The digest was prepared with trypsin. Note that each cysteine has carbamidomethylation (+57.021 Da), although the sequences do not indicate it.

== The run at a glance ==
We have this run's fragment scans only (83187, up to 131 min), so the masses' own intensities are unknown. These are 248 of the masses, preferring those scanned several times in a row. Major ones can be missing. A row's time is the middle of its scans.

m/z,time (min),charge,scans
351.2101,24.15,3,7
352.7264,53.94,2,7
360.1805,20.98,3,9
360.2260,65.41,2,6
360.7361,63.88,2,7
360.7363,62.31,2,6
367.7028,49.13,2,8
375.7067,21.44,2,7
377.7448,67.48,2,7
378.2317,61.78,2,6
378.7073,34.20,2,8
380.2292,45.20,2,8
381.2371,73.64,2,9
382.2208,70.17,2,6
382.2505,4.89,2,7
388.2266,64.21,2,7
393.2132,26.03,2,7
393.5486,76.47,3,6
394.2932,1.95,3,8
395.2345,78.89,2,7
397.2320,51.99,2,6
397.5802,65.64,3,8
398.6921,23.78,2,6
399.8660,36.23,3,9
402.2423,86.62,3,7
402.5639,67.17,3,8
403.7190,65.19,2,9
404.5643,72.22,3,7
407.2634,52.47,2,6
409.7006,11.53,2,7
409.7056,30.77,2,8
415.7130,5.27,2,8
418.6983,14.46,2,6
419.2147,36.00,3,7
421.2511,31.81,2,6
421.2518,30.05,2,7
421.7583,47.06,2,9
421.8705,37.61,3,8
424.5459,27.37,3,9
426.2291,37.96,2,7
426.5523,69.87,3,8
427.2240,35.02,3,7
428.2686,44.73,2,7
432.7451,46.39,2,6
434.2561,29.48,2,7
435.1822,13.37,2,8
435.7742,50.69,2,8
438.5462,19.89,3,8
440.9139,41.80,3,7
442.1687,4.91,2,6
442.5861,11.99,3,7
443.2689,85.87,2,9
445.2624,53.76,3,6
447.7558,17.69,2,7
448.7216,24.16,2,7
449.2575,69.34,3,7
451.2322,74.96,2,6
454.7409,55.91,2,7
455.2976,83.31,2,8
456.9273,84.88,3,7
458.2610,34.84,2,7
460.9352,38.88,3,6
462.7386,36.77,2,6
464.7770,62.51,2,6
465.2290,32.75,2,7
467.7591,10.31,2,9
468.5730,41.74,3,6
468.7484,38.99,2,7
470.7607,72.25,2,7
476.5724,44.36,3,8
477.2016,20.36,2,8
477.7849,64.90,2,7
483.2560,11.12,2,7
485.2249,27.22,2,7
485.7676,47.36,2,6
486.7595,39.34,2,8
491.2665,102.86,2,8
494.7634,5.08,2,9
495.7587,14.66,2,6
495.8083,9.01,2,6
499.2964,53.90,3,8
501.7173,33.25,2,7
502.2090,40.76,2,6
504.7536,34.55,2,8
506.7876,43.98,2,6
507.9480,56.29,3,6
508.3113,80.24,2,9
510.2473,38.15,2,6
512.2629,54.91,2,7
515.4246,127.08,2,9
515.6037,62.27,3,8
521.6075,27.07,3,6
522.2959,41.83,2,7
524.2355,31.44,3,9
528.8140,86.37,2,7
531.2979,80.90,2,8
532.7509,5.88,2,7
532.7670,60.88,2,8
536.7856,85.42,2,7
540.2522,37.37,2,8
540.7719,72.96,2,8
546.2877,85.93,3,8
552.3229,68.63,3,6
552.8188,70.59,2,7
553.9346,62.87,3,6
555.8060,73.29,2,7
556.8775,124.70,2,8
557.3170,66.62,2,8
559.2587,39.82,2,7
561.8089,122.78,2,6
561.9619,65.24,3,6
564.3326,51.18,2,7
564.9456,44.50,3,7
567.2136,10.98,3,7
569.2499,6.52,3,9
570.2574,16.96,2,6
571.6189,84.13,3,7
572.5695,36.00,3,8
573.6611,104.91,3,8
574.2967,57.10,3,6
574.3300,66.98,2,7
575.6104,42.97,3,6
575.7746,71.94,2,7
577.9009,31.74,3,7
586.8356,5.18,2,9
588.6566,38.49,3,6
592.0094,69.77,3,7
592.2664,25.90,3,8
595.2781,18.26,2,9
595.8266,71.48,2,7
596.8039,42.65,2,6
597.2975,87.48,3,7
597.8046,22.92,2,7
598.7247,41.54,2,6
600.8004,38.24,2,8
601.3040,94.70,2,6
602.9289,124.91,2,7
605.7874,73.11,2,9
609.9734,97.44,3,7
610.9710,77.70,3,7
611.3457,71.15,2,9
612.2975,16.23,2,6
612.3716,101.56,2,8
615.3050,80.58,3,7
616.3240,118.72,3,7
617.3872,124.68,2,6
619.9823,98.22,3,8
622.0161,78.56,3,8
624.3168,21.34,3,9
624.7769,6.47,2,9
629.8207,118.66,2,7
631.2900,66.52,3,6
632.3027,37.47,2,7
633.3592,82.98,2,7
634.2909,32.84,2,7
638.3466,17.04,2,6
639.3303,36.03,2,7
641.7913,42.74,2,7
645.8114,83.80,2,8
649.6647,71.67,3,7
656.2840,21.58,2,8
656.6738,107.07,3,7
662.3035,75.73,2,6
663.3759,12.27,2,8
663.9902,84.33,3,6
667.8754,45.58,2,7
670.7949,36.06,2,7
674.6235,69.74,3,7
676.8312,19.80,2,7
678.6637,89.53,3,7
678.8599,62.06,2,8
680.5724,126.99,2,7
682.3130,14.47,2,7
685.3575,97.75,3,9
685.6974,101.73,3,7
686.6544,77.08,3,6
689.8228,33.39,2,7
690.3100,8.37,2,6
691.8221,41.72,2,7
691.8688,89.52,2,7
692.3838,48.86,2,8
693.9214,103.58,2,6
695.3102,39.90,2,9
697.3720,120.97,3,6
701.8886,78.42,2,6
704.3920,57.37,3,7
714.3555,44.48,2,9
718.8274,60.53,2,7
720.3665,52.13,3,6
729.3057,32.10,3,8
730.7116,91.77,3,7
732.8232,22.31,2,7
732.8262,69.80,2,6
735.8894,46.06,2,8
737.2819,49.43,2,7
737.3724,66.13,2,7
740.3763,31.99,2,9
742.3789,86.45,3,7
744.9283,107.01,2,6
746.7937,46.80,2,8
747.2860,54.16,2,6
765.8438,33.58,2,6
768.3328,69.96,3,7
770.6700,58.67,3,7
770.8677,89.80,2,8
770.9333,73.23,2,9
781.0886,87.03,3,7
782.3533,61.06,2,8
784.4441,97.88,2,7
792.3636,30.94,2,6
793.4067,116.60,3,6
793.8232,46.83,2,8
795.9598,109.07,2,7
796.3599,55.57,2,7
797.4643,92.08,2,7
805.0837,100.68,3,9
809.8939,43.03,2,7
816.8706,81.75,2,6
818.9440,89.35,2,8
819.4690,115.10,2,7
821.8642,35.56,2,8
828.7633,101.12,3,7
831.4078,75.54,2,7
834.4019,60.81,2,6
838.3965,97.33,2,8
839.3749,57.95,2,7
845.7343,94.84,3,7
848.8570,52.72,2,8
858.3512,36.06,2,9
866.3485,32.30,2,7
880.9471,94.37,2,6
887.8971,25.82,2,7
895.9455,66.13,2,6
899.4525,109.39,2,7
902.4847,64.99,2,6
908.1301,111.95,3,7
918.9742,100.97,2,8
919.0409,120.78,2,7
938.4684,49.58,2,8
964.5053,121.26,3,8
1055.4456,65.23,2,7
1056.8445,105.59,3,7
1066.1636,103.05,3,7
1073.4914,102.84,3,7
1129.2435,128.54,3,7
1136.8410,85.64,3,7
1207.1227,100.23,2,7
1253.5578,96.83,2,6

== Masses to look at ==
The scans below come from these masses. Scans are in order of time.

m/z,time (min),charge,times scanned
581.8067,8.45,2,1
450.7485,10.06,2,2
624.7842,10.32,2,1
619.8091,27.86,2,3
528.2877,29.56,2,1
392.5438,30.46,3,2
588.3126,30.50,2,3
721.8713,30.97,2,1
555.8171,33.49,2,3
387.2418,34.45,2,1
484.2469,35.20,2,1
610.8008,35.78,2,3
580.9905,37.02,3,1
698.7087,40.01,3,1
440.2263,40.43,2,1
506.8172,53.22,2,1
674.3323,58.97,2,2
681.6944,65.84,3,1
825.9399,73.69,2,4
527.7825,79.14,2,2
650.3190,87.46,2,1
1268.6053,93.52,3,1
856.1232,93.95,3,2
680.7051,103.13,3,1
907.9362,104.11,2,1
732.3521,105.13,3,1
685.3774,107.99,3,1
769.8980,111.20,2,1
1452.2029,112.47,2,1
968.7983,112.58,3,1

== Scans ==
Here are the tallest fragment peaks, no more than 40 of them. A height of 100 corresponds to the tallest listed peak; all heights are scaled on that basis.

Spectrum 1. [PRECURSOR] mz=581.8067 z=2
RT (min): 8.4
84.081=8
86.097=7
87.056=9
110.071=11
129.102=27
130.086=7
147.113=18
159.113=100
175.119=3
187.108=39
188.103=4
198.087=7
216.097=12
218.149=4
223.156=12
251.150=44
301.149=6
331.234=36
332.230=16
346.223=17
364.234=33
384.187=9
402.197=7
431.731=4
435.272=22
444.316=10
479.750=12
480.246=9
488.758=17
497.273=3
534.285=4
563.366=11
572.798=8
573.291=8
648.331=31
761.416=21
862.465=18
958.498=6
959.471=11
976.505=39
Likeliest peptide: SVNTINSDGKK
Conf.: secure, 99%
Marked peaks:
84.081=8 (immonium K-NH3)
86.097=7 (immonium L/I)
87.056=9 (immonium N)
110.071=11 (?)
129.102=27 (y1-H2O)
130.086=7 (y1-NH3)
147.113=18 (y1)
159.113=100 (a2)
175.119=3 (?)
187.108=39 (b2)
188.103=4 (internal-NT-CO)
198.087=7 (internal-NT-H2O)
216.097=12 (internal-NT)
218.149=4 (?)
223.156=12 (?)
251.150=44 (?)
301.149=6 (b3)
331.234=36 (?)
332.230=16 (y3)
346.223=17 (?)
364.234=33 (?)
384.187=9 (b4-H2O)
402.197=7 (b4)
431.731=4 (y8²⁺)
435.272=22 (?)
444.316=10 (?)
479.750=12 (y9-H2O²⁺)
480.246=9 (y9-NH3²⁺)
488.758=17 (y9²⁺)
497.273=3 (b5-H2O)
534.285=4 (y5)
563.366=11 (?)
572.798=8 (p-H2O²⁺)
573.291=8 (p-NH3²⁺)
648.331=31 (y6)
761.416=21 (y7)
862.465=18 (y8)
958.498=6 (y9-H2O)
959.471=11 (y9-NH3)
976.505=39 (y9)

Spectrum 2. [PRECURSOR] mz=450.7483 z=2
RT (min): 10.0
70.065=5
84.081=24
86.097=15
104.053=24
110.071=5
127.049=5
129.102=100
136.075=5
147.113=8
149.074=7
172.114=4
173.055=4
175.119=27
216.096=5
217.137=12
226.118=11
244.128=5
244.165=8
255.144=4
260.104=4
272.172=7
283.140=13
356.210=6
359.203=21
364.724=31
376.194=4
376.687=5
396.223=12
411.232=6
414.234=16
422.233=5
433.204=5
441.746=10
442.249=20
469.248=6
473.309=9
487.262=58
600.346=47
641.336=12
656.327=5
Likeliest peptide: GDKLQSPR
Conf.: secure, 99%
Marked peaks:
70.065=5 (immonium P)
84.081=24 (immonium K-NH3)
86.097=15 (immonium L/I)
104.053=24 (?)
110.071=5 (?)
127.049=5 (?)
129.102=100 (?)
136.075=5 (?)
147.113=8 (?)
149.074=7 (?)
172.114=4 (?)
173.055=4 (b2)
175.119=27 (y1)
216.096=5 (internal-QS)
217.137=12 (?)
226.118=11 (?)
244.128=5 (internal-DK)
244.165=8 (?)
255.144=4 (y2-NH3)
260.104=4 (?)
272.172=7 (y2)
283.140=13 (b3-H2O)
356.210=6 (y6-NH3²⁺)
359.203=21 (y3)
364.724=31 (y6²⁺)
376.194=4 (?)
376.687=5 (?)
396.223=12 (b4-H2O)
411.232=6 (?)
414.234=16 (b4)
422.233=5 (y7²⁺)
433.204=5 (?)
441.746=10 (p-H2O²⁺)
442.249=20 (?)
469.248=6 (y4-H2O)
473.309=9 (?)
487.262=58 (y4)
600.346=47 (y5)
641.336=12 (?)
656.327=5 (?)

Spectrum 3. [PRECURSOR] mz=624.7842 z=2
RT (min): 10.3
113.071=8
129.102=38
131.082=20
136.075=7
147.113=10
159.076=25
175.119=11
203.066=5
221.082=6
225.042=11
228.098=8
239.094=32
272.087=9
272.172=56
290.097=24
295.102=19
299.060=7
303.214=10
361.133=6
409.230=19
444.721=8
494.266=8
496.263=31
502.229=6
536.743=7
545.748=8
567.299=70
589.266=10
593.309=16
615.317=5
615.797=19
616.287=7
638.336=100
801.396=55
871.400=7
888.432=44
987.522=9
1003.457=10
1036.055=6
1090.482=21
Likeliest peptide: ASSDSYAAAH[+15.9949]PR
Conf.: outside chance, 35%
Competing matches: something unlisted (favoured, 65%)
Marked peaks:
113.071=8 (?)
129.102=38 (?)
131.082=20 (a2)
136.075=7 (immonium Y)
147.113=10 (?)
159.076=25 (b2)
175.119=11 (y1)
203.066=5 (internal-SD)
221.082=6 (?)
225.042=11 (?)
228.098=8 (b3-H2O)
239.094=32 (?)
272.087=9 (internal-SSD-H2O)
272.172=56 (y2)
290.097=24 (internal-SSD)
295.102=19 (?)
299.060=7 (?)
303.214=10 (?)
361.133=6 (b4)
409.230=19 (?)
444.721=8 (y8²⁺)
494.266=8 (?)
496.263=31 (y4)
502.229=6 (y9²⁺)
536.743=7 (y10-H2O²⁺)
545.748=8 (y10²⁺)
567.299=70 (y5)
589.266=10 (y11²⁺)
593.309=16 (?)
615.317=5 (?)
615.797=19 (?)
616.287=7 (?)
638.336=100 (y6)
801.396=55 (y7)
871.400=7 (y8-NH3)
888.432=44 (y8)
987.522=9 (?)
1003.457=10 (y9)
1036.055=6 (?)
1090.482=21 (y10)

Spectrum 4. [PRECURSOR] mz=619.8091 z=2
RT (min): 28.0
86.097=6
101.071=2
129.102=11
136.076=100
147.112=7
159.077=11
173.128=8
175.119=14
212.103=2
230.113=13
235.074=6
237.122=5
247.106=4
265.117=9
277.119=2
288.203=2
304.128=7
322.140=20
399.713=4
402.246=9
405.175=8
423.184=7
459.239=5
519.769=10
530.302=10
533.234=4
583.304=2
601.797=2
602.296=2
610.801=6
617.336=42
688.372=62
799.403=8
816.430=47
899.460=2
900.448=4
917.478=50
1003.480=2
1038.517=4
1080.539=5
Likeliest peptide: TGYTQASQNIR
Conf.: secure, 99%
Marked peaks:
86.097=6 (immonium L/I)
101.071=2 (immonium Q)
129.102=11 (?)
136.076=100 (immonium Y)
147.112=7 (?)
159.077=11 (b2)
173.128=8 (?)
175.119=14 (y1)
212.103=2 (internal-TQ-H2O)
230.113=13 (internal-TQ)
235.074=6 (?)
237.122=5 (internal-YT-CO)
247.106=4 (internal-YT-H2O)
265.117=9 (internal-YT)
277.119=2 (?)
288.203=2 (y2)
304.128=7 (b3-H2O)
322.140=20 (b3)
399.713=4 (y7-H2O²⁺)
402.246=9 (y3)
405.175=8 (b4-H2O)
423.184=7 (b4)
459.239=5 (y8²⁺)
519.769=10 (?)
530.302=10 (y4)
533.234=4 (b5-H2O)
583.304=2 (?)
601.797=2 (?)
602.296=2 (?)
610.801=6 (p-H2O²⁺)
617.336=42 (y5)
688.372=62 (y6)
799.403=8 (y7-NH3)
816.430=47 (y7)
899.460=2 (y8-H2O)
900.448=4 (y8-NH3)
917.478=50 (y8)
1003.480=2 (?)
1038.517=4 (?)
1080.539=5 (y9)

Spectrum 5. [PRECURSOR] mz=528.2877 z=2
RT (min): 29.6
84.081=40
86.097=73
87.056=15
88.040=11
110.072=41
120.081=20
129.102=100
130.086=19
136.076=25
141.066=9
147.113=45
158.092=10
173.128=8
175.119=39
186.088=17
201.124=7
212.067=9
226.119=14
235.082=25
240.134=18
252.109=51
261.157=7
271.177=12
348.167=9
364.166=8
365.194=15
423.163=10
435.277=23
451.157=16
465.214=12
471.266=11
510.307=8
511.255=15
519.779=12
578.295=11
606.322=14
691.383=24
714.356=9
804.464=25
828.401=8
Likeliest peptide: NHLLLTGCK
Conf.: secure, 99%
Marked peaks:
84.081=40 (immonium K-NH3)
86.097=73 (immonium L/I)
87.056=15 (a1)
88.040=11 (?)
110.072=41 (immonium H)
120.081=20 (?)
129.102=100 (y1-H2O)
130.086=19 (y1-NH3)
136.076=25 (?)
141.066=9 (?)
147.113=45 (y1)
158.092=10 (?)
173.128=8 (?)
175.119=39 (?)
186.088=17 (?)
201.124=7 (?)
212.067=9 (?)
226.119=14 (?)
235.082=25 (b2-NH3)
240.134=18 (?)
252.109=51 (b2)
261.157=7 (?)
271.177=12 (?)
348.167=9 (b3-NH3)
364.166=8 (y3)
365.194=15 (b3)
423.163=10 (?)
435.277=23 (?)
451.157=16 (?)
465.214=12 (y4)
471.266=11 (y8²⁺)
510.307=8 (?)
511.255=15 (?)
519.779=12 (p-NH3²⁺)
578.295=11 (y5)
606.322=14 (?)
691.383=24 (y6)
714.356=9 (?)
804.464=25 (y7)
828.401=8 (?)

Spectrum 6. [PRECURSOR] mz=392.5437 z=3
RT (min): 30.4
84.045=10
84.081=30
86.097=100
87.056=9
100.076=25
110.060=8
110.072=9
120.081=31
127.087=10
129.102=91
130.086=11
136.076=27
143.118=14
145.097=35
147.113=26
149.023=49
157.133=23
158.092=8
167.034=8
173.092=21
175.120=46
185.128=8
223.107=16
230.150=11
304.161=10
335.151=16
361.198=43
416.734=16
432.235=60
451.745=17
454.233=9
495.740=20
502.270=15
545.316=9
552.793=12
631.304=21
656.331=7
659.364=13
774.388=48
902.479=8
Likeliest peptide: ATTKDNLAWR
Conf.: secure, 99%
Marked peaks:
84.045=10 (?)
84.081=30 (immonium K-NH3)
86.097=100 (immonium L/I)
87.056=9 (immonium N)
100.076=25 (?)
110.060=8 (?)
110.072=9 (?)
120.081=31 (?)
127.087=10 (?)
129.102=91 (?)
130.086=11 (?)
136.076=27 (?)
143.118=14 (?)
145.097=35 (a2)
147.113=26 (?)
149.023=49 (?)
157.133=23 (internal-LA-CO)
158.092=8 (y1-NH3)
167.034=8 (?)
173.092=21 (b2)
175.120=46 (y1)
185.128=8 (internal-LA)
223.107=16 (?)
230.150=11 (internal-TK)
304.161=10 (?)
335.151=16 (?)
361.198=43 (y2)
416.734=16 (?)
432.235=60 (y3)
451.745=17 (y7²⁺)
454.233=9 (?)
495.740=20 (?)
502.270=15 (y8²⁺)
545.316=9 (y4)
552.793=12 (y9²⁺)
631.304=21 (b6)
656.331=7 (?)
659.364=13 (y5)
774.388=48 (y6)
902.479=8 (y7)

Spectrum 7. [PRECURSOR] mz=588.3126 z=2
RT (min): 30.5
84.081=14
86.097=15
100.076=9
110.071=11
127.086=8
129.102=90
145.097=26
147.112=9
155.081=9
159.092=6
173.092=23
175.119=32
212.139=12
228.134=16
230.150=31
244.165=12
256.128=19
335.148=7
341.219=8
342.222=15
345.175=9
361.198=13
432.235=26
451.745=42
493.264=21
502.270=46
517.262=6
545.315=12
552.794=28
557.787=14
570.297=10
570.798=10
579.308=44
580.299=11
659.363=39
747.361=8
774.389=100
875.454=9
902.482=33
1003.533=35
Same neutral mass as scan 6, at another charge and at about the same time. Recurring here: that scan's y3, y4, y5, y6, y7, y7²⁺, y8²⁺ and y9²⁺.
Likeliest peptide: ATTKDNLAWR
Conf.: secure, 99%
Marked peaks:
84.081=14 (immonium K-NH3)
86.097=15 (immonium L/I)
100.076=9 (?)
110.071=11 (?)
127.086=8 (?)
129.102=90 (?)
145.097=26 (a2)
147.112=9 (?)
155.081=9 (b2-H2O)
159.092=6 (immonium W)
173.092=23 (b2)
175.119=32 (y1)
212.139=12 (internal-TK-H2O)
228.134=16 (internal-NL)
230.150=31 (internal-TK)
244.165=12 (?)
256.128=19 (b3-H2O)
335.148=7 (?)
341.219=8 (?)
342.222=15 (?)
345.175=9 (internal-TKD)
361.198=13 (y2)
432.235=26 (y3)
451.745=42 (y7²⁺)
493.264=21 (y8-H2O²⁺)
502.270=46 (y8²⁺)
517.262=6 (b5)
545.315=12 (y4)
552.794=28 (y9²⁺)
557.787=14 (?)
570.297=10 (?)
570.798=10 (?)
579.308=44 (p-H2O²⁺)
580.299=11 (?)
659.363=39 (y5)
747.361=8 (?)
774.389=100 (y6)
875.454=9 (?)
902.482=33 (y7)
1003.533=35 (y8)

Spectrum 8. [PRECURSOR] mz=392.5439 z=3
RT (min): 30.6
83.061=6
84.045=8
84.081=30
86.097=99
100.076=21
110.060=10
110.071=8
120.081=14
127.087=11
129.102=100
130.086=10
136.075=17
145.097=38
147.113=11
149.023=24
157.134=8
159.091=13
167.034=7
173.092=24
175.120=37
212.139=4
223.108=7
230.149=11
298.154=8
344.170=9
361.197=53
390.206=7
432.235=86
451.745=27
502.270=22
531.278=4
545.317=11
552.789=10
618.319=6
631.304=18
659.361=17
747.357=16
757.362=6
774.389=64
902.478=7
The same precursor as scan 6 and at about the same time. Shared peaks include scan 6's y3, y4, y5, y6, y7, y7²⁺, y8²⁺ and y9²⁺.
Likeliest peptide: ATTKDNLAWR
Conf.: secure, 99%
Marked peaks:
83.061=6 (?)
84.045=8 (?)
84.081=30 (immonium K-NH3)
86.097=99 (immonium L/I)
100.076=21 (?)
110.060=10 (?)
110.071=8 (?)
120.081=14 (?)
127.087=11 (?)
129.102=100 (?)
130.086=10 (?)
136.075=17 (?)
145.097=38 (a2)
147.113=11 (?)
149.023=24 (?)
157.134=8 (?)
159.091=13 (immonium W)
167.034=7 (?)
173.092=24 (b2)
175.120=37 (y1)
212.139=4 (internal-TK-H2O)
223.108=7 (?)
230.149=11 (internal-TK)
298.154=8 (?)
344.170=9 (y2-NH3)
361.197=53 (y2)
390.206=7 (?)
432.235=86 (y3)
451.745=27 (y7²⁺)
502.270=22 (y8²⁺)
531.278=4 (?)
545.317=11 (y4)
552.789=10 (y9²⁺)
618.319=6 (?)
631.304=18 (b6)
659.361=17 (y5)
747.357=16 (?)
757.362=6 (y6-NH3)
774.389=64 (y6)
902.478=7 (y7)

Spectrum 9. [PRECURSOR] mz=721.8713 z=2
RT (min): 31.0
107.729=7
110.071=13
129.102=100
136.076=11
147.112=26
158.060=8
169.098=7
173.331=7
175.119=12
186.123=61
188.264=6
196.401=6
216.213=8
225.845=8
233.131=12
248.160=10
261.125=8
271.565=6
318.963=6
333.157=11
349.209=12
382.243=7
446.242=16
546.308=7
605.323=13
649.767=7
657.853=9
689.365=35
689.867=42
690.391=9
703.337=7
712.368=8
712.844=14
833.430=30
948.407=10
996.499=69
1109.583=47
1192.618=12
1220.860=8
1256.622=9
Likeliest peptide: GKM[+15.9949]IYLDNAATTK isolated at M+1
Conf.: secure, 99%
Marked peaks:
107.729=7 (?)
110.071=13 (?)
129.102=100 (y1-H2O)
136.076=11 (immonium Y)
147.112=26 (y1)
158.060=8 (?)
169.098=7 (b2-NH3)
173.331=7 (?)
175.119=12 (?)
186.123=61 (b2)
188.264=6 (?)
196.401=6 (?)
216.213=8 (?)
225.845=8 (?)
233.131=12 (internal-M[+15.9949]I-CO)
248.160=10 (y2)
261.125=8 (internal-M[+15.9949]I)
271.565=6 (?)
318.963=6 (?)
333.157=11 (b3)
349.209=12 (y3)
382.243=7 (b4-CH4SO)
446.242=16 (b4)
546.308=7 (?)
605.323=13 (y6)
649.767=7 (?)
657.853=9 (?)
689.365=35 (?)
689.867=42 (?)
690.391=9 (?)
703.337=7 (?)
712.368=8 (p-H2O²⁺)
712.844=14 (?)
833.430=30 (y8)
948.407=10 (?)
996.499=69 (y9)
1109.583=47 (y10)
1192.618=12 (y11-CH4SO)
1220.860=8 (?)
1256.622=9 (y11)

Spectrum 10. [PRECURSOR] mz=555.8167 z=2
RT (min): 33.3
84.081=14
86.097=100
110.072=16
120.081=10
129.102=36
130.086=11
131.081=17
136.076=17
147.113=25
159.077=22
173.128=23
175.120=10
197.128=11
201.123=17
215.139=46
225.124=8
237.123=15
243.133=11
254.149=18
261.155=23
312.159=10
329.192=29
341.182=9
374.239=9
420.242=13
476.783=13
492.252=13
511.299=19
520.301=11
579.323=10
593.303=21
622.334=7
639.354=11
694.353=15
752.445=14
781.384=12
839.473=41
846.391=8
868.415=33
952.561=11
Likeliest peptide: ASLSLQHINK
Conf.: secure, 99%
Marked peaks:
84.081=14 (immonium K-NH3)
86.097=100 (immonium L/I)
110.072=16 (immonium H)
120.081=10 (?)
129.102=36 (y1-H2O)
130.086=11 (y1-NH3)
131.081=17 (a2)
136.076=17 (?)
147.113=25 (y1)
159.077=22 (b2)
173.128=23 (internal-SL-CO)
175.120=10 (?)
197.128=11 (?)
201.123=17 (internal-SL)
215.139=46 (?)
225.124=8 (?)
237.123=15 (?)
243.133=11 (?)
254.149=18 (b3-H2O)
261.155=23 (y2)
312.159=10 (?)
329.192=29 (?)
341.182=9 (b4-H2O)
374.239=9 (y3)
420.242=13 (y7²⁺)
476.783=13 (y8²⁺)
492.252=13 (?)
511.299=19 (y4)
520.301=11 (y9²⁺)
579.323=10 (?)
593.303=21 (?)
622.334=7 (y5-NH3)
639.354=11 (y5)
694.353=15 (?)
752.445=14 (y6)
781.384=12 (?)
839.473=41 (y7)
846.391=8 (?)
868.415=33 (?)
952.561=11 (y8)

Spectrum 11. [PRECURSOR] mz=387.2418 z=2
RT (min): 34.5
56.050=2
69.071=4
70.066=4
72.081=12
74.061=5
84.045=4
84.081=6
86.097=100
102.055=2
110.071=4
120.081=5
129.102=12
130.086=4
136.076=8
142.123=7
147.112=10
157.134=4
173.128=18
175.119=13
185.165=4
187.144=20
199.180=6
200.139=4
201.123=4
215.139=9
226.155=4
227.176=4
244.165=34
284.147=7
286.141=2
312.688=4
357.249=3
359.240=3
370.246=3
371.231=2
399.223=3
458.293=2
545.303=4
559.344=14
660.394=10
Likeliest peptide: ITTTLPK
Conf.: secure, 98%
Marked peaks:
56.050=2 (?)
69.071=4 (?)
70.066=4 (immonium P)
72.081=12 (?)
74.061=5 (immonium T)
84.045=4 (?)
84.081=6 (immonium K-NH3)
86.097=100 (immonium L/I)
102.055=2 (?)
110.071=4 (?)
120.081=5 (?)
129.102=12 (y1-H2O)
130.086=4 (y1-NH3)
136.076=8 (?)
142.123=7 (?)
147.112=10 (y1)
157.134=4 (?)
173.128=18 (?)
175.119=13 (?)
185.165=4 (?)
187.144=20 (a2)
199.180=6 (?)
200.139=4 (?)
201.123=4 (?)
215.139=9 (b2)
226.155=4 (y2-H2O)
227.176=4 (?)
244.165=34 (y2)
284.147=7 (?)
286.141=2 (?)
312.688=4 (?)
357.249=3 (y3)
359.240=3 (?)
370.246=3 (?)
371.231=2 (?)
399.223=3 (b4-H2O)
458.293=2 (y4)
545.303=4 (?)
559.344=14 (y5)
660.394=10 (y6)

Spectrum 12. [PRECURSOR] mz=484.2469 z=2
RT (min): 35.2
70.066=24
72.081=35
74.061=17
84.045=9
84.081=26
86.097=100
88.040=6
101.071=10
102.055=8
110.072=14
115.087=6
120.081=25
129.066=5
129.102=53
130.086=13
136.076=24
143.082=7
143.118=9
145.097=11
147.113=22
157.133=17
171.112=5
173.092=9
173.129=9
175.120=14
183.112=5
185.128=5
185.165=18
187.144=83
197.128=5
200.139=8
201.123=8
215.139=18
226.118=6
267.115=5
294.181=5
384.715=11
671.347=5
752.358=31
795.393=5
Likeliest peptide: TLSGENAFK isolated at M+1
Conf.: uncertain, 50%
Competing matches: something unlisted (uncertain, 50%)
Marked peaks:
70.066=24 (?)
72.081=35 (?)
74.061=17 (a1)
84.045=9 (immonium E-H2O)
84.081=26 (immonium K-NH3)
86.097=100 (immonium L/I)
88.040=6 (?)
101.071=10 (?)
102.055=8 (immonium E)
110.072=14 (?)
115.087=6 (?)
120.081=25 (immonium F)
129.066=5 (?)
129.102=53 (y1-H2O)
130.086=13 (y1-NH3)
136.076=24 (?)
143.082=7 (?)
143.118=9 (?)
145.097=11 (?)
147.113=22 (y1)
157.133=17 (?)
171.112=5 (?)
173.092=9 (?)
173.129=9 (internal-LS-CO)
175.120=14 (?)
183.112=5 (internal-LS-H2O)
185.128=5 (?)
185.165=18 (?)
187.144=83 (a2)
197.128=5 (b2-H2O)
200.139=8 (?)
201.123=8 (internal-LS)
215.139=18 (b2)
226.118=6 (?)
267.115=5 (?)
294.181=5 (y2)
384.715=11 (?)
671.347=5 (?)
752.358=31 (y7)
795.393=5 (?)

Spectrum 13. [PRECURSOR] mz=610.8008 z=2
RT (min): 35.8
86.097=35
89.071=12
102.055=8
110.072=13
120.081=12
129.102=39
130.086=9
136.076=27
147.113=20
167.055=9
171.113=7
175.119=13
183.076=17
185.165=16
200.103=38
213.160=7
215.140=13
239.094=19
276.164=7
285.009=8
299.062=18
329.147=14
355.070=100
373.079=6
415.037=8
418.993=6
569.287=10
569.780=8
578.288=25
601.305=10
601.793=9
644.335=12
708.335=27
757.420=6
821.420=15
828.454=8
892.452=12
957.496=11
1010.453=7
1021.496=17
Likeliest peptide: AQEALGM[+15.9949]VETR
Conf.: secure, 99%
Marked peaks:
86.097=35 (immonium L/I)
89.071=12 (?)
102.055=8 (immonium E)
110.072=13 (?)
120.081=12 (?)
129.102=39 (?)
130.086=9 (?)
136.076=27 (?)
147.113=20 (?)
167.055=9 (?)
171.113=7 (?)
175.119=13 (y1)
183.076=17 (b2-NH3)
185.165=16 (?)
200.103=38 (b2)
213.160=7 (?)
215.140=13 (?)
239.094=19 (?)
276.164=7 (y2)
285.009=8 (?)
299.062=18 (?)
329.147=14 (b3)
355.070=100 (?)
373.079=6 (?)
415.037=8 (?)
418.993=6 (?)
569.287=10 (?)
569.780=8 (?)
578.288=25 (?)
601.305=10 (?)
601.793=9 (p-H2O²⁺)
644.335=12 (y6-CH4SO)
708.335=27 (y6)
757.420=6 (y7-CH4SO)
821.420=15 (y7)
828.454=8 (y8-CH4SO)
892.452=12 (y8)
957.496=11 (y9-CH4SO)
1010.453=7 (?)
1021.496=17 (y9)

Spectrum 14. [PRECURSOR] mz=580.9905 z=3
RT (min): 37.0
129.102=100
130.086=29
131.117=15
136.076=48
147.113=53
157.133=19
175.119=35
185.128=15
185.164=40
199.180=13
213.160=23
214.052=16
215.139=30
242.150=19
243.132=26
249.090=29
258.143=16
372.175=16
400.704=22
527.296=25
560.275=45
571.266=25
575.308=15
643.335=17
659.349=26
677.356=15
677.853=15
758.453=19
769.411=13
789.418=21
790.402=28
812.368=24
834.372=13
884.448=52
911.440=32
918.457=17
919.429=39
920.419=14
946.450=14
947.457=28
Likeliest peptide: LREQIEDVNKQIQK
Conf.: probable, 90%
Marked peaks:
129.102=100 (y1-H2O)
130.086=29 (y1-NH3)
131.117=15 (?)
136.076=48 (?)
147.113=53 (y1)
157.133=19 (?)
175.119=35 (?)
185.128=15 (?)
185.164=40 (?)
199.180=13 (?)
213.160=23 (?)
214.052=16 (?)
215.139=30 (?)
242.150=19 (?)
243.132=26 (?)
249.090=29 (?)
258.143=16 (y2-NH3)
372.175=16 (?)
400.704=22 (?)
527.296=25 (b4)
560.275=45 (?)
571.266=25 (?)
575.308=15 (p-NH3³⁺)
643.335=17 (?)
659.349=26 (?)
677.356=15 (b11²⁺)
677.853=15 (b11²⁺+i)
758.453=19 (y6)
769.411=13 (b6)
789.418=21 (b13-NH3²⁺)
790.402=28 (?)
812.368=24 (?)
834.372=13 (?)
884.448=52 (b7)
911.440=32 (?)
918.457=17 (?)
919.429=39 (?)
920.419=14 (?)
946.450=14 (?)
947.457=28 (?)

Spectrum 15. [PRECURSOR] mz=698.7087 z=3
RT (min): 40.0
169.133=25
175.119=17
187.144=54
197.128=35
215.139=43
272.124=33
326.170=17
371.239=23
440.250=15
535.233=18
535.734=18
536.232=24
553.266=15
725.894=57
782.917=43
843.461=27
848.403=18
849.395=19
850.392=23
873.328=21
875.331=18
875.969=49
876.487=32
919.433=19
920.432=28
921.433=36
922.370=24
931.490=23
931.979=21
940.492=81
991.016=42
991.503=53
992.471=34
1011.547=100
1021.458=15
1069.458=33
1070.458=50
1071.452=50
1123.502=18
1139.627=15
Likeliest peptide: LTESVNPDVKPAPDNIKEK
Conf.: probable, 90%
Marked peaks:
169.133=25 (?)
175.119=17 (?)
187.144=54 (a2)
197.128=35 (b2-H2O)
215.139=43 (b2)
272.124=33 (?)
326.170=17 (b3-H2O)
371.239=23 (?)
440.250=15 (internal-PDVK)
535.233=18 (?)
535.734=18 (?)
536.232=24 (?)
553.266=15 (?)
725.894=57 (y13²⁺)
782.917=43 (y14²⁺)
843.461=27 (y7)
848.403=18 (?)
849.395=19 (?)
850.392=23 (?)
873.328=21 (?)
875.331=18 (?)
875.969=49 (y16²⁺)
876.487=32 (?)
919.433=19 (?)
920.432=28 (?)
921.433=36 (?)
922.370=24 (?)
931.490=23 (y17-H2O²⁺)
931.979=21 (y17-NH3²⁺)
940.492=81 (y17²⁺)
991.016=42 (y18²⁺)
991.503=53 (?)
992.471=34 (?)
1011.547=100 (y9)
1021.458=15 (?)
1069.458=33 (?)
1070.458=50 (?)
1071.452=50 (?)
1123.502=18 (?)
1139.627=15 (?)

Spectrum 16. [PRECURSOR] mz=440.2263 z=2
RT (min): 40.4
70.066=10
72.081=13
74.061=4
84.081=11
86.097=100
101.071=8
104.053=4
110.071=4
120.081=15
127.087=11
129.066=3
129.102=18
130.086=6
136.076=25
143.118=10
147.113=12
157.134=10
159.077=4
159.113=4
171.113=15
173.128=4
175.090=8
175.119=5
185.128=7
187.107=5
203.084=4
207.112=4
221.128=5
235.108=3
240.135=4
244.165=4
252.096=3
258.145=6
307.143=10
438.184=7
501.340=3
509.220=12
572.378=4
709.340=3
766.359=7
Likeliest peptide: LGSLAMCK
Conf.: secure, 99%
Marked peaks:
70.066=10 (?)
72.081=13 (?)
74.061=4 (?)
84.081=11 (immonium K-NH3)
86.097=100 (immonium L/I)
101.071=8 (?)
104.053=4 (immonium M)
110.071=4 (?)
120.081=15 (?)
127.087=11 (?)
129.066=3 (?)
129.102=18 (y1-H2O)
130.086=6 (y1-NH3)
136.076=25 (?)
143.118=10 (a2)
147.113=12 (y1)
157.134=10 (internal-LA-CO)
159.077=4 (?)
159.113=4 (?)
171.113=15 (b2)
173.128=4 (?)
175.090=8 (internal-AM-CO)
175.119=5 (?)
185.128=7 (internal-LA)
187.107=5 (?)
203.084=4 (internal-AM)
207.112=4 (?)
221.128=5 (?)
235.108=3 (?)
240.135=4 (b3-H2O)
244.165=4 (?)
252.096=3 (?)
258.145=6 (b3)
307.143=10 (y2)
438.184=7 (y3)
501.340=3 (?)
509.220=12 (y4)
572.378=4 (?)
709.340=3 (y6)
766.359=7 (y7)

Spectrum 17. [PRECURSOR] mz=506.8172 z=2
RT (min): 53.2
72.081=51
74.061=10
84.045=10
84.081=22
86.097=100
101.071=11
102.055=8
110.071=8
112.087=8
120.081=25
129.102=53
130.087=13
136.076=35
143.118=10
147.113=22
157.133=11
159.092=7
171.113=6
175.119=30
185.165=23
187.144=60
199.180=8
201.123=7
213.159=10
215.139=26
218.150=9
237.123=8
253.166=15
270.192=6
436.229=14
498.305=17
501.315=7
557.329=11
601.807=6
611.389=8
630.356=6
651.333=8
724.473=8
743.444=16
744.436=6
Likeliest peptide: LRLEVLNR
Conf.: secure, 99%
Marked peaks:
72.081=51 (immonium V)
74.061=10 (?)
84.045=10 (immonium E-H2O)
84.081=22 (?)
86.097=100 (immonium L/I)
101.071=11 (?)
102.055=8 (immonium E)
110.071=8 (?)
112.087=8 (immonium R-NH3)
120.081=25 (?)
129.102=53 (?)
130.087=13 (?)
136.076=35 (?)
143.118=10 (?)
147.113=22 (?)
157.133=11 (?)
159.092=7 (?)
171.113=6 (?)
175.119=30 (y1)
185.165=23 (?)
187.144=60 (?)
199.180=8 (?)
201.123=7 (?)
213.159=10 (?)
215.139=26 (?)
218.150=9 (?)
237.123=8 (?)
253.166=15 (b2-NH3)
270.192=6 (b2)
436.229=14 (?)
498.305=17 (p-NH3²⁺)
501.315=7 (y4)
557.329=11 (?)
601.807=6 (?)
611.389=8 (b5)
630.356=6 (y5)
651.333=8 (?)
724.473=8 (b6)
743.444=16 (y6)
744.436=6 (?)

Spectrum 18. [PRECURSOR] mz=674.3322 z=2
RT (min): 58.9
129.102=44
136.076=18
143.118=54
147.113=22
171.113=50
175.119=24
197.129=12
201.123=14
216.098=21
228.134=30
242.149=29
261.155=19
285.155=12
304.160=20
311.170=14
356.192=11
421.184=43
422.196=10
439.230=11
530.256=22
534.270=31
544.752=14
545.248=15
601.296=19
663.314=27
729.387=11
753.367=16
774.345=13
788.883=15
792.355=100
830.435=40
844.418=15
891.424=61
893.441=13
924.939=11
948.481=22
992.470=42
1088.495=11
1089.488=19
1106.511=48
Likeliest peptide: AGINTVEELCNK
Conf.: secure, 99%
Marked peaks:
129.102=44 (y1-H2O)
136.076=18 (?)
143.118=54 (?)
147.113=22 (y1)
171.113=50 (?)
175.119=24 (?)
197.129=12 (?)
201.123=14 (internal-TV)
216.098=21 (internal-NT)
228.134=30 (?)
242.149=29 (b3)
261.155=19 (y2)
285.155=12 (internal-GIN)
304.160=20 (?)
311.170=14 (?)
356.192=11 (b4)
421.184=43 (y3)
422.196=10 (?)
439.230=11 (b5-H2O)
530.256=22 (?)
534.270=31 (y4)
544.752=14 (y9-H2O²⁺)
545.248=15 (y9-NH3²⁺)
601.296=19 (y10-H2O²⁺)
663.314=27 (y5)
729.387=11 (?)
753.367=16 (?)
774.345=13 (y6-H2O)
788.883=15 (?)
792.355=100 (y6)
830.435=40 (?)
844.418=15 (?)
891.424=61 (y7)
893.441=13 (?)
924.939=11 (?)
948.481=22 (?)
992.470=42 (y8)
1088.495=11 (y9-H2O)
1089.488=19 (y9-NH3)
1106.511=48 (y9)
Another precursor seems to contribute: VAGNTATDFANIDKAPEER (3+), giving 171.113 is b2, 175.119 is y1, 228.134 is b3, 304.160 is y2, 530.256 is y4, 729.387 is y6, 844.418 is y7

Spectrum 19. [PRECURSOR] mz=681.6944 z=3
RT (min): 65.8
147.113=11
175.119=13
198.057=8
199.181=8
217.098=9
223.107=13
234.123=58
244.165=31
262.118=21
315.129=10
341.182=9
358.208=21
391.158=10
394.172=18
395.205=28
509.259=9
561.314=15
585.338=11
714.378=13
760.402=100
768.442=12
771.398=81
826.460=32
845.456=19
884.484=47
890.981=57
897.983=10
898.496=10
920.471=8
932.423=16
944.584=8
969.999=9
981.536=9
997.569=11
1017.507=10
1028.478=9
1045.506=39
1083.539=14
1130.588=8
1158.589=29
Likeliest peptide: unidentified

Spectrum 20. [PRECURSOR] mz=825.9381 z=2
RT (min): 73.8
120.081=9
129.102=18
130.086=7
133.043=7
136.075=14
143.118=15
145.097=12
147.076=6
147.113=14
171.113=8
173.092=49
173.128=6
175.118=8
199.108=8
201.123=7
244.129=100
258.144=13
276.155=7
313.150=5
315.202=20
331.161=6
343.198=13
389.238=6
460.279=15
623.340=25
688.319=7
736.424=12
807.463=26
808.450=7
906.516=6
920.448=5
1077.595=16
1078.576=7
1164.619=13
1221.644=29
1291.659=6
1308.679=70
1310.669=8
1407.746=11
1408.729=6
Likeliest peptide: TAAVSGSGNVAIYAIEK
Conf.: secure, 99%
Marked peaks:
120.081=9 (?)
129.102=18 (y1-H2O)
130.086=7 (y1-NH3)
133.043=7 (?)
136.075=14 (immonium Y)
143.118=15 (internal-AV-CO)
145.097=12 (a2)
147.076=6 (?)
147.113=14 (y1)
171.113=8 (internal-AV)
173.092=49 (b2)
173.128=6 (?)
175.118=8 (?)
199.108=8 (?)
201.123=7 (?)
244.129=100 (b3)
258.144=13 (y2-H2O)
276.155=7 (y2)
313.150=5 (?)
315.202=20 (a4)
331.161=6 (internal-VSGS)
343.198=13 (b4)
389.238=6 (y3)
460.279=15 (y4)
623.340=25 (y5)
688.319=7 (?)
736.424=12 (y6)
807.463=26 (y7)
808.450=7 (?)
906.516=6 (y8)
920.448=5 (?)
1077.595=16 (y10)
1078.576=7 (?)
1164.619=13 (y11)
1221.644=29 (y12)
1291.659=6 (y13-NH3)
1308.679=70 (y13)
1310.669=8 (?)
1407.746=11 (y14)
1408.729=6 (?)

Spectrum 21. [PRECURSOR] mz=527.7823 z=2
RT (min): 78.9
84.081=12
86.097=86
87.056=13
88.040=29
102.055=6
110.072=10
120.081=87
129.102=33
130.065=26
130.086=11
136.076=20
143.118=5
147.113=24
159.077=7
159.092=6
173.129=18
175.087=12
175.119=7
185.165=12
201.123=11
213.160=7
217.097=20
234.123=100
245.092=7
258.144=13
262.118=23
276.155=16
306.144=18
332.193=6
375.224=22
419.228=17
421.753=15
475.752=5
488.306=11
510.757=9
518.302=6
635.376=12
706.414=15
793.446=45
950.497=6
Likeliest peptide: no confident match

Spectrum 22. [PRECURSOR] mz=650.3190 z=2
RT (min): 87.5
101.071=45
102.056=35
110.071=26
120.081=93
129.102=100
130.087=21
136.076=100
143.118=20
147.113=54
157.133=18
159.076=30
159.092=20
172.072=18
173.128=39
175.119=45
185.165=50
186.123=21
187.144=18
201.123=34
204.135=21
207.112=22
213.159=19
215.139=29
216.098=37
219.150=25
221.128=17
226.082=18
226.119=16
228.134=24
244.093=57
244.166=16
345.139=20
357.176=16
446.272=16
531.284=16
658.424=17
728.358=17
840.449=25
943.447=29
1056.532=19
Likeliest peptide: NEITNYFDVGK
Conf.: probable, 90%
Marked peaks:
101.071=45 (?)
102.056=35 (immonium E)
110.071=26 (?)
120.081=93 (immonium F)
129.102=100 (y1-H2O)
130.087=21 (y1-NH3)
136.076=100 (immonium Y)
143.118=20 (?)
147.113=54 (y1)
157.133=18 (?)
159.076=30 (?)
159.092=20 (?)
172.072=18 (?)
173.128=39 (?)
175.119=45 (?)
185.165=50 (?)
186.123=21 (y2-H2O)
187.144=18 (?)
201.123=34 (?)
204.135=21 (y2)
207.112=22 (?)
213.159=19 (?)
215.139=29 (?)
216.098=37 (a2)
219.150=25 (?)
221.128=17 (?)
226.082=18 (b2-H2O)
226.119=16 (?)
228.134=24 (?)
244.093=57 (b2)
244.166=16 (?)
345.139=20 (?)
357.176=16 (b3)
446.272=16 (?)
531.284=16 (?)
658.424=17 (?)
728.358=17 (y6)
840.449=25 (?)
943.447=29 (y8)
1056.532=19 (y9)

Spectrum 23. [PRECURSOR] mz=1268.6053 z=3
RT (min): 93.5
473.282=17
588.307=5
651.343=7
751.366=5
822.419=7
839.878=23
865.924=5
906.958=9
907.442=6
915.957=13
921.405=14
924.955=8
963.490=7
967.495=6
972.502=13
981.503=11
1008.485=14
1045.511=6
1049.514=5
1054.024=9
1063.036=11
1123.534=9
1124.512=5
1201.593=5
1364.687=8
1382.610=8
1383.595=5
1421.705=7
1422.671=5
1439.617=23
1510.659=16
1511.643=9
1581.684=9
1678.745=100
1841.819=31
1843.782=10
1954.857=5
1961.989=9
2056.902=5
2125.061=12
Likeliest peptide: ELASLHGTKYTYGPGATTIYPAAGGSDDWAYDQGIR isolated at M+1
Conf.: probable, 90%
Marked peaks:
473.282=17 (y4)
588.307=5 (y5)
651.343=7 (b6)
751.366=5 (y6)
822.419=7 (y7)
839.878=23 (y16²⁺)
865.924=5 (b17-NH3²⁺)
906.958=9 (?)
907.442=6 (?)
915.957=13 (b18-H2O²⁺)
921.405=14 (y17²⁺)
924.955=8 (b18²⁺)
963.490=7 (?)
967.495=6 (?)
972.502=13 (b19-H2O²⁺)
981.503=11 (b19²⁺)
1008.485=14 (y8)
1045.511=6 (?)
1049.514=5 (?)
1054.024=9 (b20-H2O²⁺)
1063.036=11 (b20²⁺)
1123.534=9 (y9)
1124.512=5 (?)
1201.593=5 (?)
1364.687=8 (b12)
1382.610=8 (y12)
1383.595=5 (?)
1421.705=7 (b13)
1422.671=5 (?)
1439.617=23 (y13)
1510.659=16 (y14)
1511.643=9 (?)
1581.684=9 (y15)
1678.745=100 (y16)
1841.819=31 (y17)
1843.782=10 (?)
1954.857=5 (y18)
1961.989=9 (b19)
2056.902=5 (?)
2125.061=12 (b20)

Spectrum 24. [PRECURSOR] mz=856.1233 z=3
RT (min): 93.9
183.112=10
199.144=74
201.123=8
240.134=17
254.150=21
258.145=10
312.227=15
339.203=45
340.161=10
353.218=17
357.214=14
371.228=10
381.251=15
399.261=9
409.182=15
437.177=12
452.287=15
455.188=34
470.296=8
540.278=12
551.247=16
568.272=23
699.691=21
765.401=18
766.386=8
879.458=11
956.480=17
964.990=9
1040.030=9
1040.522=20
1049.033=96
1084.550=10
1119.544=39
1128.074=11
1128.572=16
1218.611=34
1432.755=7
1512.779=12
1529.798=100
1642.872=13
Likeliest peptide: VVISAPAGNDLPTIVYNTNHETLK
Conf.: secure, 99%
Marked peaks:
183.112=10 (internal-IS-H2O)
199.144=74 (b2)
201.123=8 (internal-IS)
240.134=17 (internal-APA)
254.150=21 (?)
258.145=10 (?)
312.227=15 (b3)
339.203=45 (?)
340.161=10 (internal-PAGN)
353.218=17 (?)
357.214=14 (?)
371.228=10 (internal-VISA)
381.251=15 (b4-H2O)
399.261=9 (b4)
409.182=15 (?)
437.177=12 (?)
452.287=15 (b5-H2O)
455.188=34 (internal-PAGND)
470.296=8 (b5)
540.278=12 (?)
551.247=16 (?)
568.272=23 (internal-PAGNDL)
699.691=21 (?)
765.401=18 (y13²⁺)
766.386=8 (?)
879.458=11 (y15²⁺)
956.480=17 (y8)
964.990=9 (y17²⁺)
1040.030=9 (y19-H2O²⁺)
1040.522=20 (y19-NH3²⁺)
1049.033=96 (y19²⁺)
1084.550=10 (y20²⁺)
1119.544=39 (y9)
1128.074=11 (y21²⁺)
1128.572=16 (y21²⁺+i)
1218.611=34 (y10)
1432.755=7 (y12)
1512.779=12 (y13-NH3)
1529.798=100 (y13)
1642.872=13 (y14)

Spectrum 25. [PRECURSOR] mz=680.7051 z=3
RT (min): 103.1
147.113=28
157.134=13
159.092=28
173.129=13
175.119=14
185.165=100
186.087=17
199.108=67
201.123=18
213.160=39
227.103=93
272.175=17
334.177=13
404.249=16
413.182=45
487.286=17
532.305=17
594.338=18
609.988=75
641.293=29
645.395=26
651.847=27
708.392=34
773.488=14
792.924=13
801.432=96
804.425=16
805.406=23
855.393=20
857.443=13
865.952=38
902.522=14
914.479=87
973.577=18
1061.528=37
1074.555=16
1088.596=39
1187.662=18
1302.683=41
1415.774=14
Likeliest peptide: IVPEWLDVDAEKLQGTVK
Conf.: secure, 99%
Marked peaks:
147.113=28 (y1)
157.134=13 (?)
159.092=28 (immonium W)
173.129=13 (internal-TV-CO)
175.119=14 (?)
185.165=100 (a2)
186.087=17 (internal-QG)
199.108=67 (internal-PE-CO)
201.123=18 (internal-TV)
213.160=39 (b2)
227.103=93 (internal-PE)
272.175=17 (?)
334.177=13 (?)
404.249=16 (y4)
413.182=45 (internal-PEW)
487.286=17 (y9²⁺)
532.305=17 (y5)
594.338=18 (y11²⁺)
609.988=75 (y16³⁺)
641.293=29 (internal-PEWLD)
645.395=26 (y6)
651.847=27 (y12²⁺)
708.392=34 (y13²⁺)
773.488=14 (y7)
792.924=13 (y14-NH3²⁺)
801.432=96 (y14²⁺)
804.425=16 (?)
805.406=23 (?)
855.393=20 (?)
857.443=13 (y15-NH3²⁺)
865.952=38 (y15²⁺)
902.522=14 (y8)
914.479=87 (y16²⁺)
973.577=18 (y9)
1061.528=37 (?)
1074.555=16 (?)
1088.596=39 (y10)
1187.662=18 (y11)
1302.683=41 (y12)
1415.774=14 (y13)

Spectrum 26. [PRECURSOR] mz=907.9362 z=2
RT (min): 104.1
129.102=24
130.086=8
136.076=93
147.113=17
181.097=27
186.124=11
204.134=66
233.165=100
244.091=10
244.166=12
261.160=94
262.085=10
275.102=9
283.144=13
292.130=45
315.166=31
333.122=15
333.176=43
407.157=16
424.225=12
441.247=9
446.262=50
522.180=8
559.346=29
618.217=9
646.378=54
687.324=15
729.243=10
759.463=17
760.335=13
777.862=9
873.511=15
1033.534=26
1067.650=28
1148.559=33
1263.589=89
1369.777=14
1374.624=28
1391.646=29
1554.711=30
Likeliest peptide: LFYQDDCNLSLLEGK
Conf.: secure, 99%
Marked peaks:
129.102=24 (y1-H2O)
130.086=8 (y1-NH3)
136.076=93 (immonium Y)
147.113=17 (y1)
181.097=27 (?)
186.124=11 (y2-H2O)
204.134=66 (y2)
233.165=100 (a2)
244.091=10 (internal-QD)
244.166=12 (?)
261.160=94 (b2)
262.085=10 (?)
275.102=9 (?)
283.144=13 (?)
292.130=45 (internal-YQ)
315.166=31 (y3-H2O)
333.122=15 (?)
333.176=43 (y3)
407.157=16 (internal-YQD)
424.225=12 (b3)
441.247=9 (?)
446.262=50 (y4)
522.180=8 (internal-YQDD)
559.346=29 (y5)
618.217=9 (?)
646.378=54 (y6)
687.324=15 (y12-H2O²⁺)
729.243=10 (?)
759.463=17 (y7)
760.335=13 (?)
777.862=9 (y13²⁺)
873.511=15 (y8)
1033.534=26 (y9)
1067.650=28 (?)
1148.559=33 (y10)
1263.589=89 (y11)
1369.777=14 (?)
1374.624=28 (y12-NH3)
1391.646=29 (y12)
1554.711=30 (y13)
Another precursor seems to contribute: M[+15.9949]GGALSNTPAADLGAIVIK (2+), giving 262.085 is b3, 333.122 is b4, 1067.650 is y11, 1369.777 is y14

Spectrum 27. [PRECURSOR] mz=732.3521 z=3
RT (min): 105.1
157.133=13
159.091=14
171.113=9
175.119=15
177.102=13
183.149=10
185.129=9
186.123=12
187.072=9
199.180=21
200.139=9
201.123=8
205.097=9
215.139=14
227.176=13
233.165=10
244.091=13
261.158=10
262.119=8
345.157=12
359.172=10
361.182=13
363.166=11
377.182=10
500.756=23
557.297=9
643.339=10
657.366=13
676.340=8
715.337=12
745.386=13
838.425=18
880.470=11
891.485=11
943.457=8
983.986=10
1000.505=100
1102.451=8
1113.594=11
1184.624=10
Likeliest peptide: no peptide assigned

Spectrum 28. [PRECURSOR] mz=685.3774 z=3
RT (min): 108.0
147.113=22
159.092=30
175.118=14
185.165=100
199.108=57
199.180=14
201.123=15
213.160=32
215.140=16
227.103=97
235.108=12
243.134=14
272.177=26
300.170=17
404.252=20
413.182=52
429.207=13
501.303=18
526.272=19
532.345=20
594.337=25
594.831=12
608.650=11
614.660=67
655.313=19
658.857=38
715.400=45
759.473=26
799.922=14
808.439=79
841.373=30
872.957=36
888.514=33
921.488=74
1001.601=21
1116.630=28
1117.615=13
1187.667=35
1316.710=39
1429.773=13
Likeliest peptide: unidentified

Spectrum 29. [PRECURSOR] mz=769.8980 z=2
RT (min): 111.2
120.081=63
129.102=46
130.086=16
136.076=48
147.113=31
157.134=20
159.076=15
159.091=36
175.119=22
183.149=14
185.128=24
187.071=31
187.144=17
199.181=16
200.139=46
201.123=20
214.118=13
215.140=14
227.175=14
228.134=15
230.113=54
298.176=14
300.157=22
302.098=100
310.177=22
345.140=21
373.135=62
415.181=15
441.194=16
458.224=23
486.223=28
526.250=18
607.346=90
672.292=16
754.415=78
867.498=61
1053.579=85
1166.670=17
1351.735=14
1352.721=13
Likeliest peptide: ADDALWLFPTVYK
Conf.: secure, 99%
Marked peaks:
120.081=63 (immonium F)
129.102=46 (y1-H2O)
130.086=16 (y1-NH3)
136.076=48 (immonium Y)
147.113=31 (y1)
157.134=20 (internal-AL-CO)
159.076=15 (a2)
159.091=36 (immonium W)
175.119=22 (?)
183.149=14 (?)
185.128=24 (internal-AL)
187.071=31 (b2)
187.144=17 (?)
199.181=16 (?)
200.139=46 (?)
201.123=20 (internal-TV)
214.118=13 (?)
215.140=14 (?)
227.175=14 (?)
228.134=15 (?)
230.113=54 (?)
298.176=14 (internal-PTV)
300.157=22 (internal-DAL)
302.098=100 (b3)
310.177=22 (y2)
345.140=21 (a4)
373.135=62 (b4)
415.181=15 (internal-DDAL)
441.194=16 (?)
458.224=23 (a5)
486.223=28 (b5)
526.250=18 (?)
607.346=90 (y5)
672.292=16 (b6)
754.415=78 (y6)
867.498=61 (y7)
1053.579=85 (y8)
1166.670=17 (y9)
1351.735=14 (?)
1352.721=13 (y11)

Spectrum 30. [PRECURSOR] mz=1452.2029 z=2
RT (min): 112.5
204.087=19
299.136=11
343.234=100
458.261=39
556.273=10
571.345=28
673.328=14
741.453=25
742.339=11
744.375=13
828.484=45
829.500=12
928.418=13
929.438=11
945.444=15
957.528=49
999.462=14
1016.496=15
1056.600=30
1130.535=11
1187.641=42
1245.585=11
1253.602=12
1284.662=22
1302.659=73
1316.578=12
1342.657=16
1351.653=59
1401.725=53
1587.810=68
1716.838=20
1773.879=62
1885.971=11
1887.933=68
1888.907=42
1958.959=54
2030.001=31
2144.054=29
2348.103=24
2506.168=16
Likeliest peptide: NSPVGTGFNAANGEWVDMVESGIIDPVK
Conf.: secure, 99%
Marked peaks:
204.087=19 (?)
299.136=11 (b3)
343.234=100 (y3)
458.261=39 (y4)
556.273=10 (b6)
571.345=28 (y5)
673.328=14 (?)
741.453=25 (y7)
742.339=11 (b8-H2O)
744.375=13 (?)
828.484=45 (y8)
829.500=12 (?)
928.418=13 (b10-NH3)
929.438=11 (?)
945.444=15 (b10)
957.528=49 (y9)
999.462=14 (b11-NH3)
1016.496=15 (b11)
1056.600=30 (y10)
1130.535=11 (b12)
1187.641=42 (y11)
1245.585=11 (?)
1253.602=12 (y24²⁺)
1284.662=22 (y12-H2O)
1302.659=73 (y12)
1316.578=12 (b14)
1342.657=16 (y26-H2O²⁺)
1351.653=59 (y26²⁺)
1401.725=53 (y13)
1587.810=68 (y14)
1716.838=20 (y15)
1773.879=62 (y16)
1885.971=11 (?)
1887.933=68 (y17)
1888.907=42 (?)
1958.959=54 (y18)
2030.001=31 (y19)
2144.054=29 (y20)
2348.103=24 (y22)
2506.168=16 (y24)

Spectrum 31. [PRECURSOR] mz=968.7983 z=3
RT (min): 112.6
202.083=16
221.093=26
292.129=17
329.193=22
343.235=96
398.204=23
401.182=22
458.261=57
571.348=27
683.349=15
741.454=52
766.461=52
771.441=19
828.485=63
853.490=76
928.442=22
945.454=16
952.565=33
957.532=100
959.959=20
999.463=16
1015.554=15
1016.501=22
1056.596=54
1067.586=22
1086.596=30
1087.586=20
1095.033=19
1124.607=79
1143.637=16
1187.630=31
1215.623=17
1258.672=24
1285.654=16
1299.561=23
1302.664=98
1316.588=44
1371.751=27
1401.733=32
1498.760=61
Likeliest peptide: NSPVGTGFNAAN[+0.9840]GEWVDMVESGIIDPVK
Conf.: uncertain, 45%
Competing matches: NSPVGTGFNAANGEWVDMVESGIIDPVK isolated at M+1 (uncertain, 40%)
Marked peaks for the leading candidate:
202.083=16 (b2)
221.093=26 (?)
292.129=17 (?)
329.193=22 (?)
343.235=96 (y3)
398.204=23 (b4)
401.182=22 (internal-WVD)
458.261=57 (y4)
571.348=27 (y5)
683.349=15 (?)
741.454=52 (y7)
766.461=52 (?)
771.441=19 (?)
828.485=63 (y8)
853.490=76 (?)
928.442=22 (?)
945.454=16 (?)
952.565=33 (?)
957.532=100 (y9)
959.959=20 (?)
999.463=16 (b11-NH3)
1015.554=15 (?)
1016.501=22 (?)
1056.596=54 (y10)
1067.586=22 (?)
1086.596=30 (?)
1087.586=20 (?)
1095.033=19 (?)
1124.607=79 (?)
1143.637=16 (?)
1187.630=31 (y11)
1215.623=17 (?)
1258.672=24 (?)
1285.654=16 (?)
1299.561=23 (b14-H2O)
1302.664=98 (y12)
1316.588=44 (?)
1371.751=27 (?)
1401.733=32 (y13)
1498.760=61 (?)

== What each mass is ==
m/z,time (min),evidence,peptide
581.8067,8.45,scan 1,SVNTINSDGKK
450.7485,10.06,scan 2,GDKLQSPR
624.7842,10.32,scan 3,ASSDSYAAAH[+15.9949]PR (only a guess)
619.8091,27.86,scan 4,TGYTQASQNIR
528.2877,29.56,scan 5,NHLLLTGCK
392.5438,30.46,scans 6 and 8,ATTKDNLAWR
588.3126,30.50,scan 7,ATTKDNLAWR
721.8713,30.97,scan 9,GKM[+15.9949]IYLDNAATTK isolated at M+1
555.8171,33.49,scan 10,ASLSLQHINK
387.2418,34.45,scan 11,ITTTLPK
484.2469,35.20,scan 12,TLSGENAFK isolated at M+1 (uncertain)
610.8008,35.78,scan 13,AQEALGM[+15.9949]VETR
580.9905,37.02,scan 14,LREQIEDVNKQIQK
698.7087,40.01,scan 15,LTESVNPDVKPAPDNIKEK
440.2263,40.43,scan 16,LGSLAMCK
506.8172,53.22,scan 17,LRLEVLNR
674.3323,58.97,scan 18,AGINTVEELCNK
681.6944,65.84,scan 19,no label
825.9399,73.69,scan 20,TAAVSGSGNVAIYAIEK
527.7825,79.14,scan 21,no label
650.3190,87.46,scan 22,NEITNYFDVGK
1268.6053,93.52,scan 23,ELASLHGTKYTYGPGATTIYPAAGGSDDWAYDQGIR isolated at M+1
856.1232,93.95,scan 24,VVISAPAGNDLPTIVYNTNHETLK
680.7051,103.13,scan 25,IVPEWLDVDAEKLQGTVK
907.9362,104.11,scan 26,LFYQDDCNLSLLEGK
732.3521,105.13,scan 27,no label
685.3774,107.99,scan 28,no label
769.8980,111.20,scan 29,ADDALWLFPTVYK
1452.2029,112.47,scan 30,NSPVGTGFNAANGEWVDMVESGIIDPVK
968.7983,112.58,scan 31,NSPVGTGFNAAN[+0.9840]GEWVDMVESGIIDPVK (uncertain)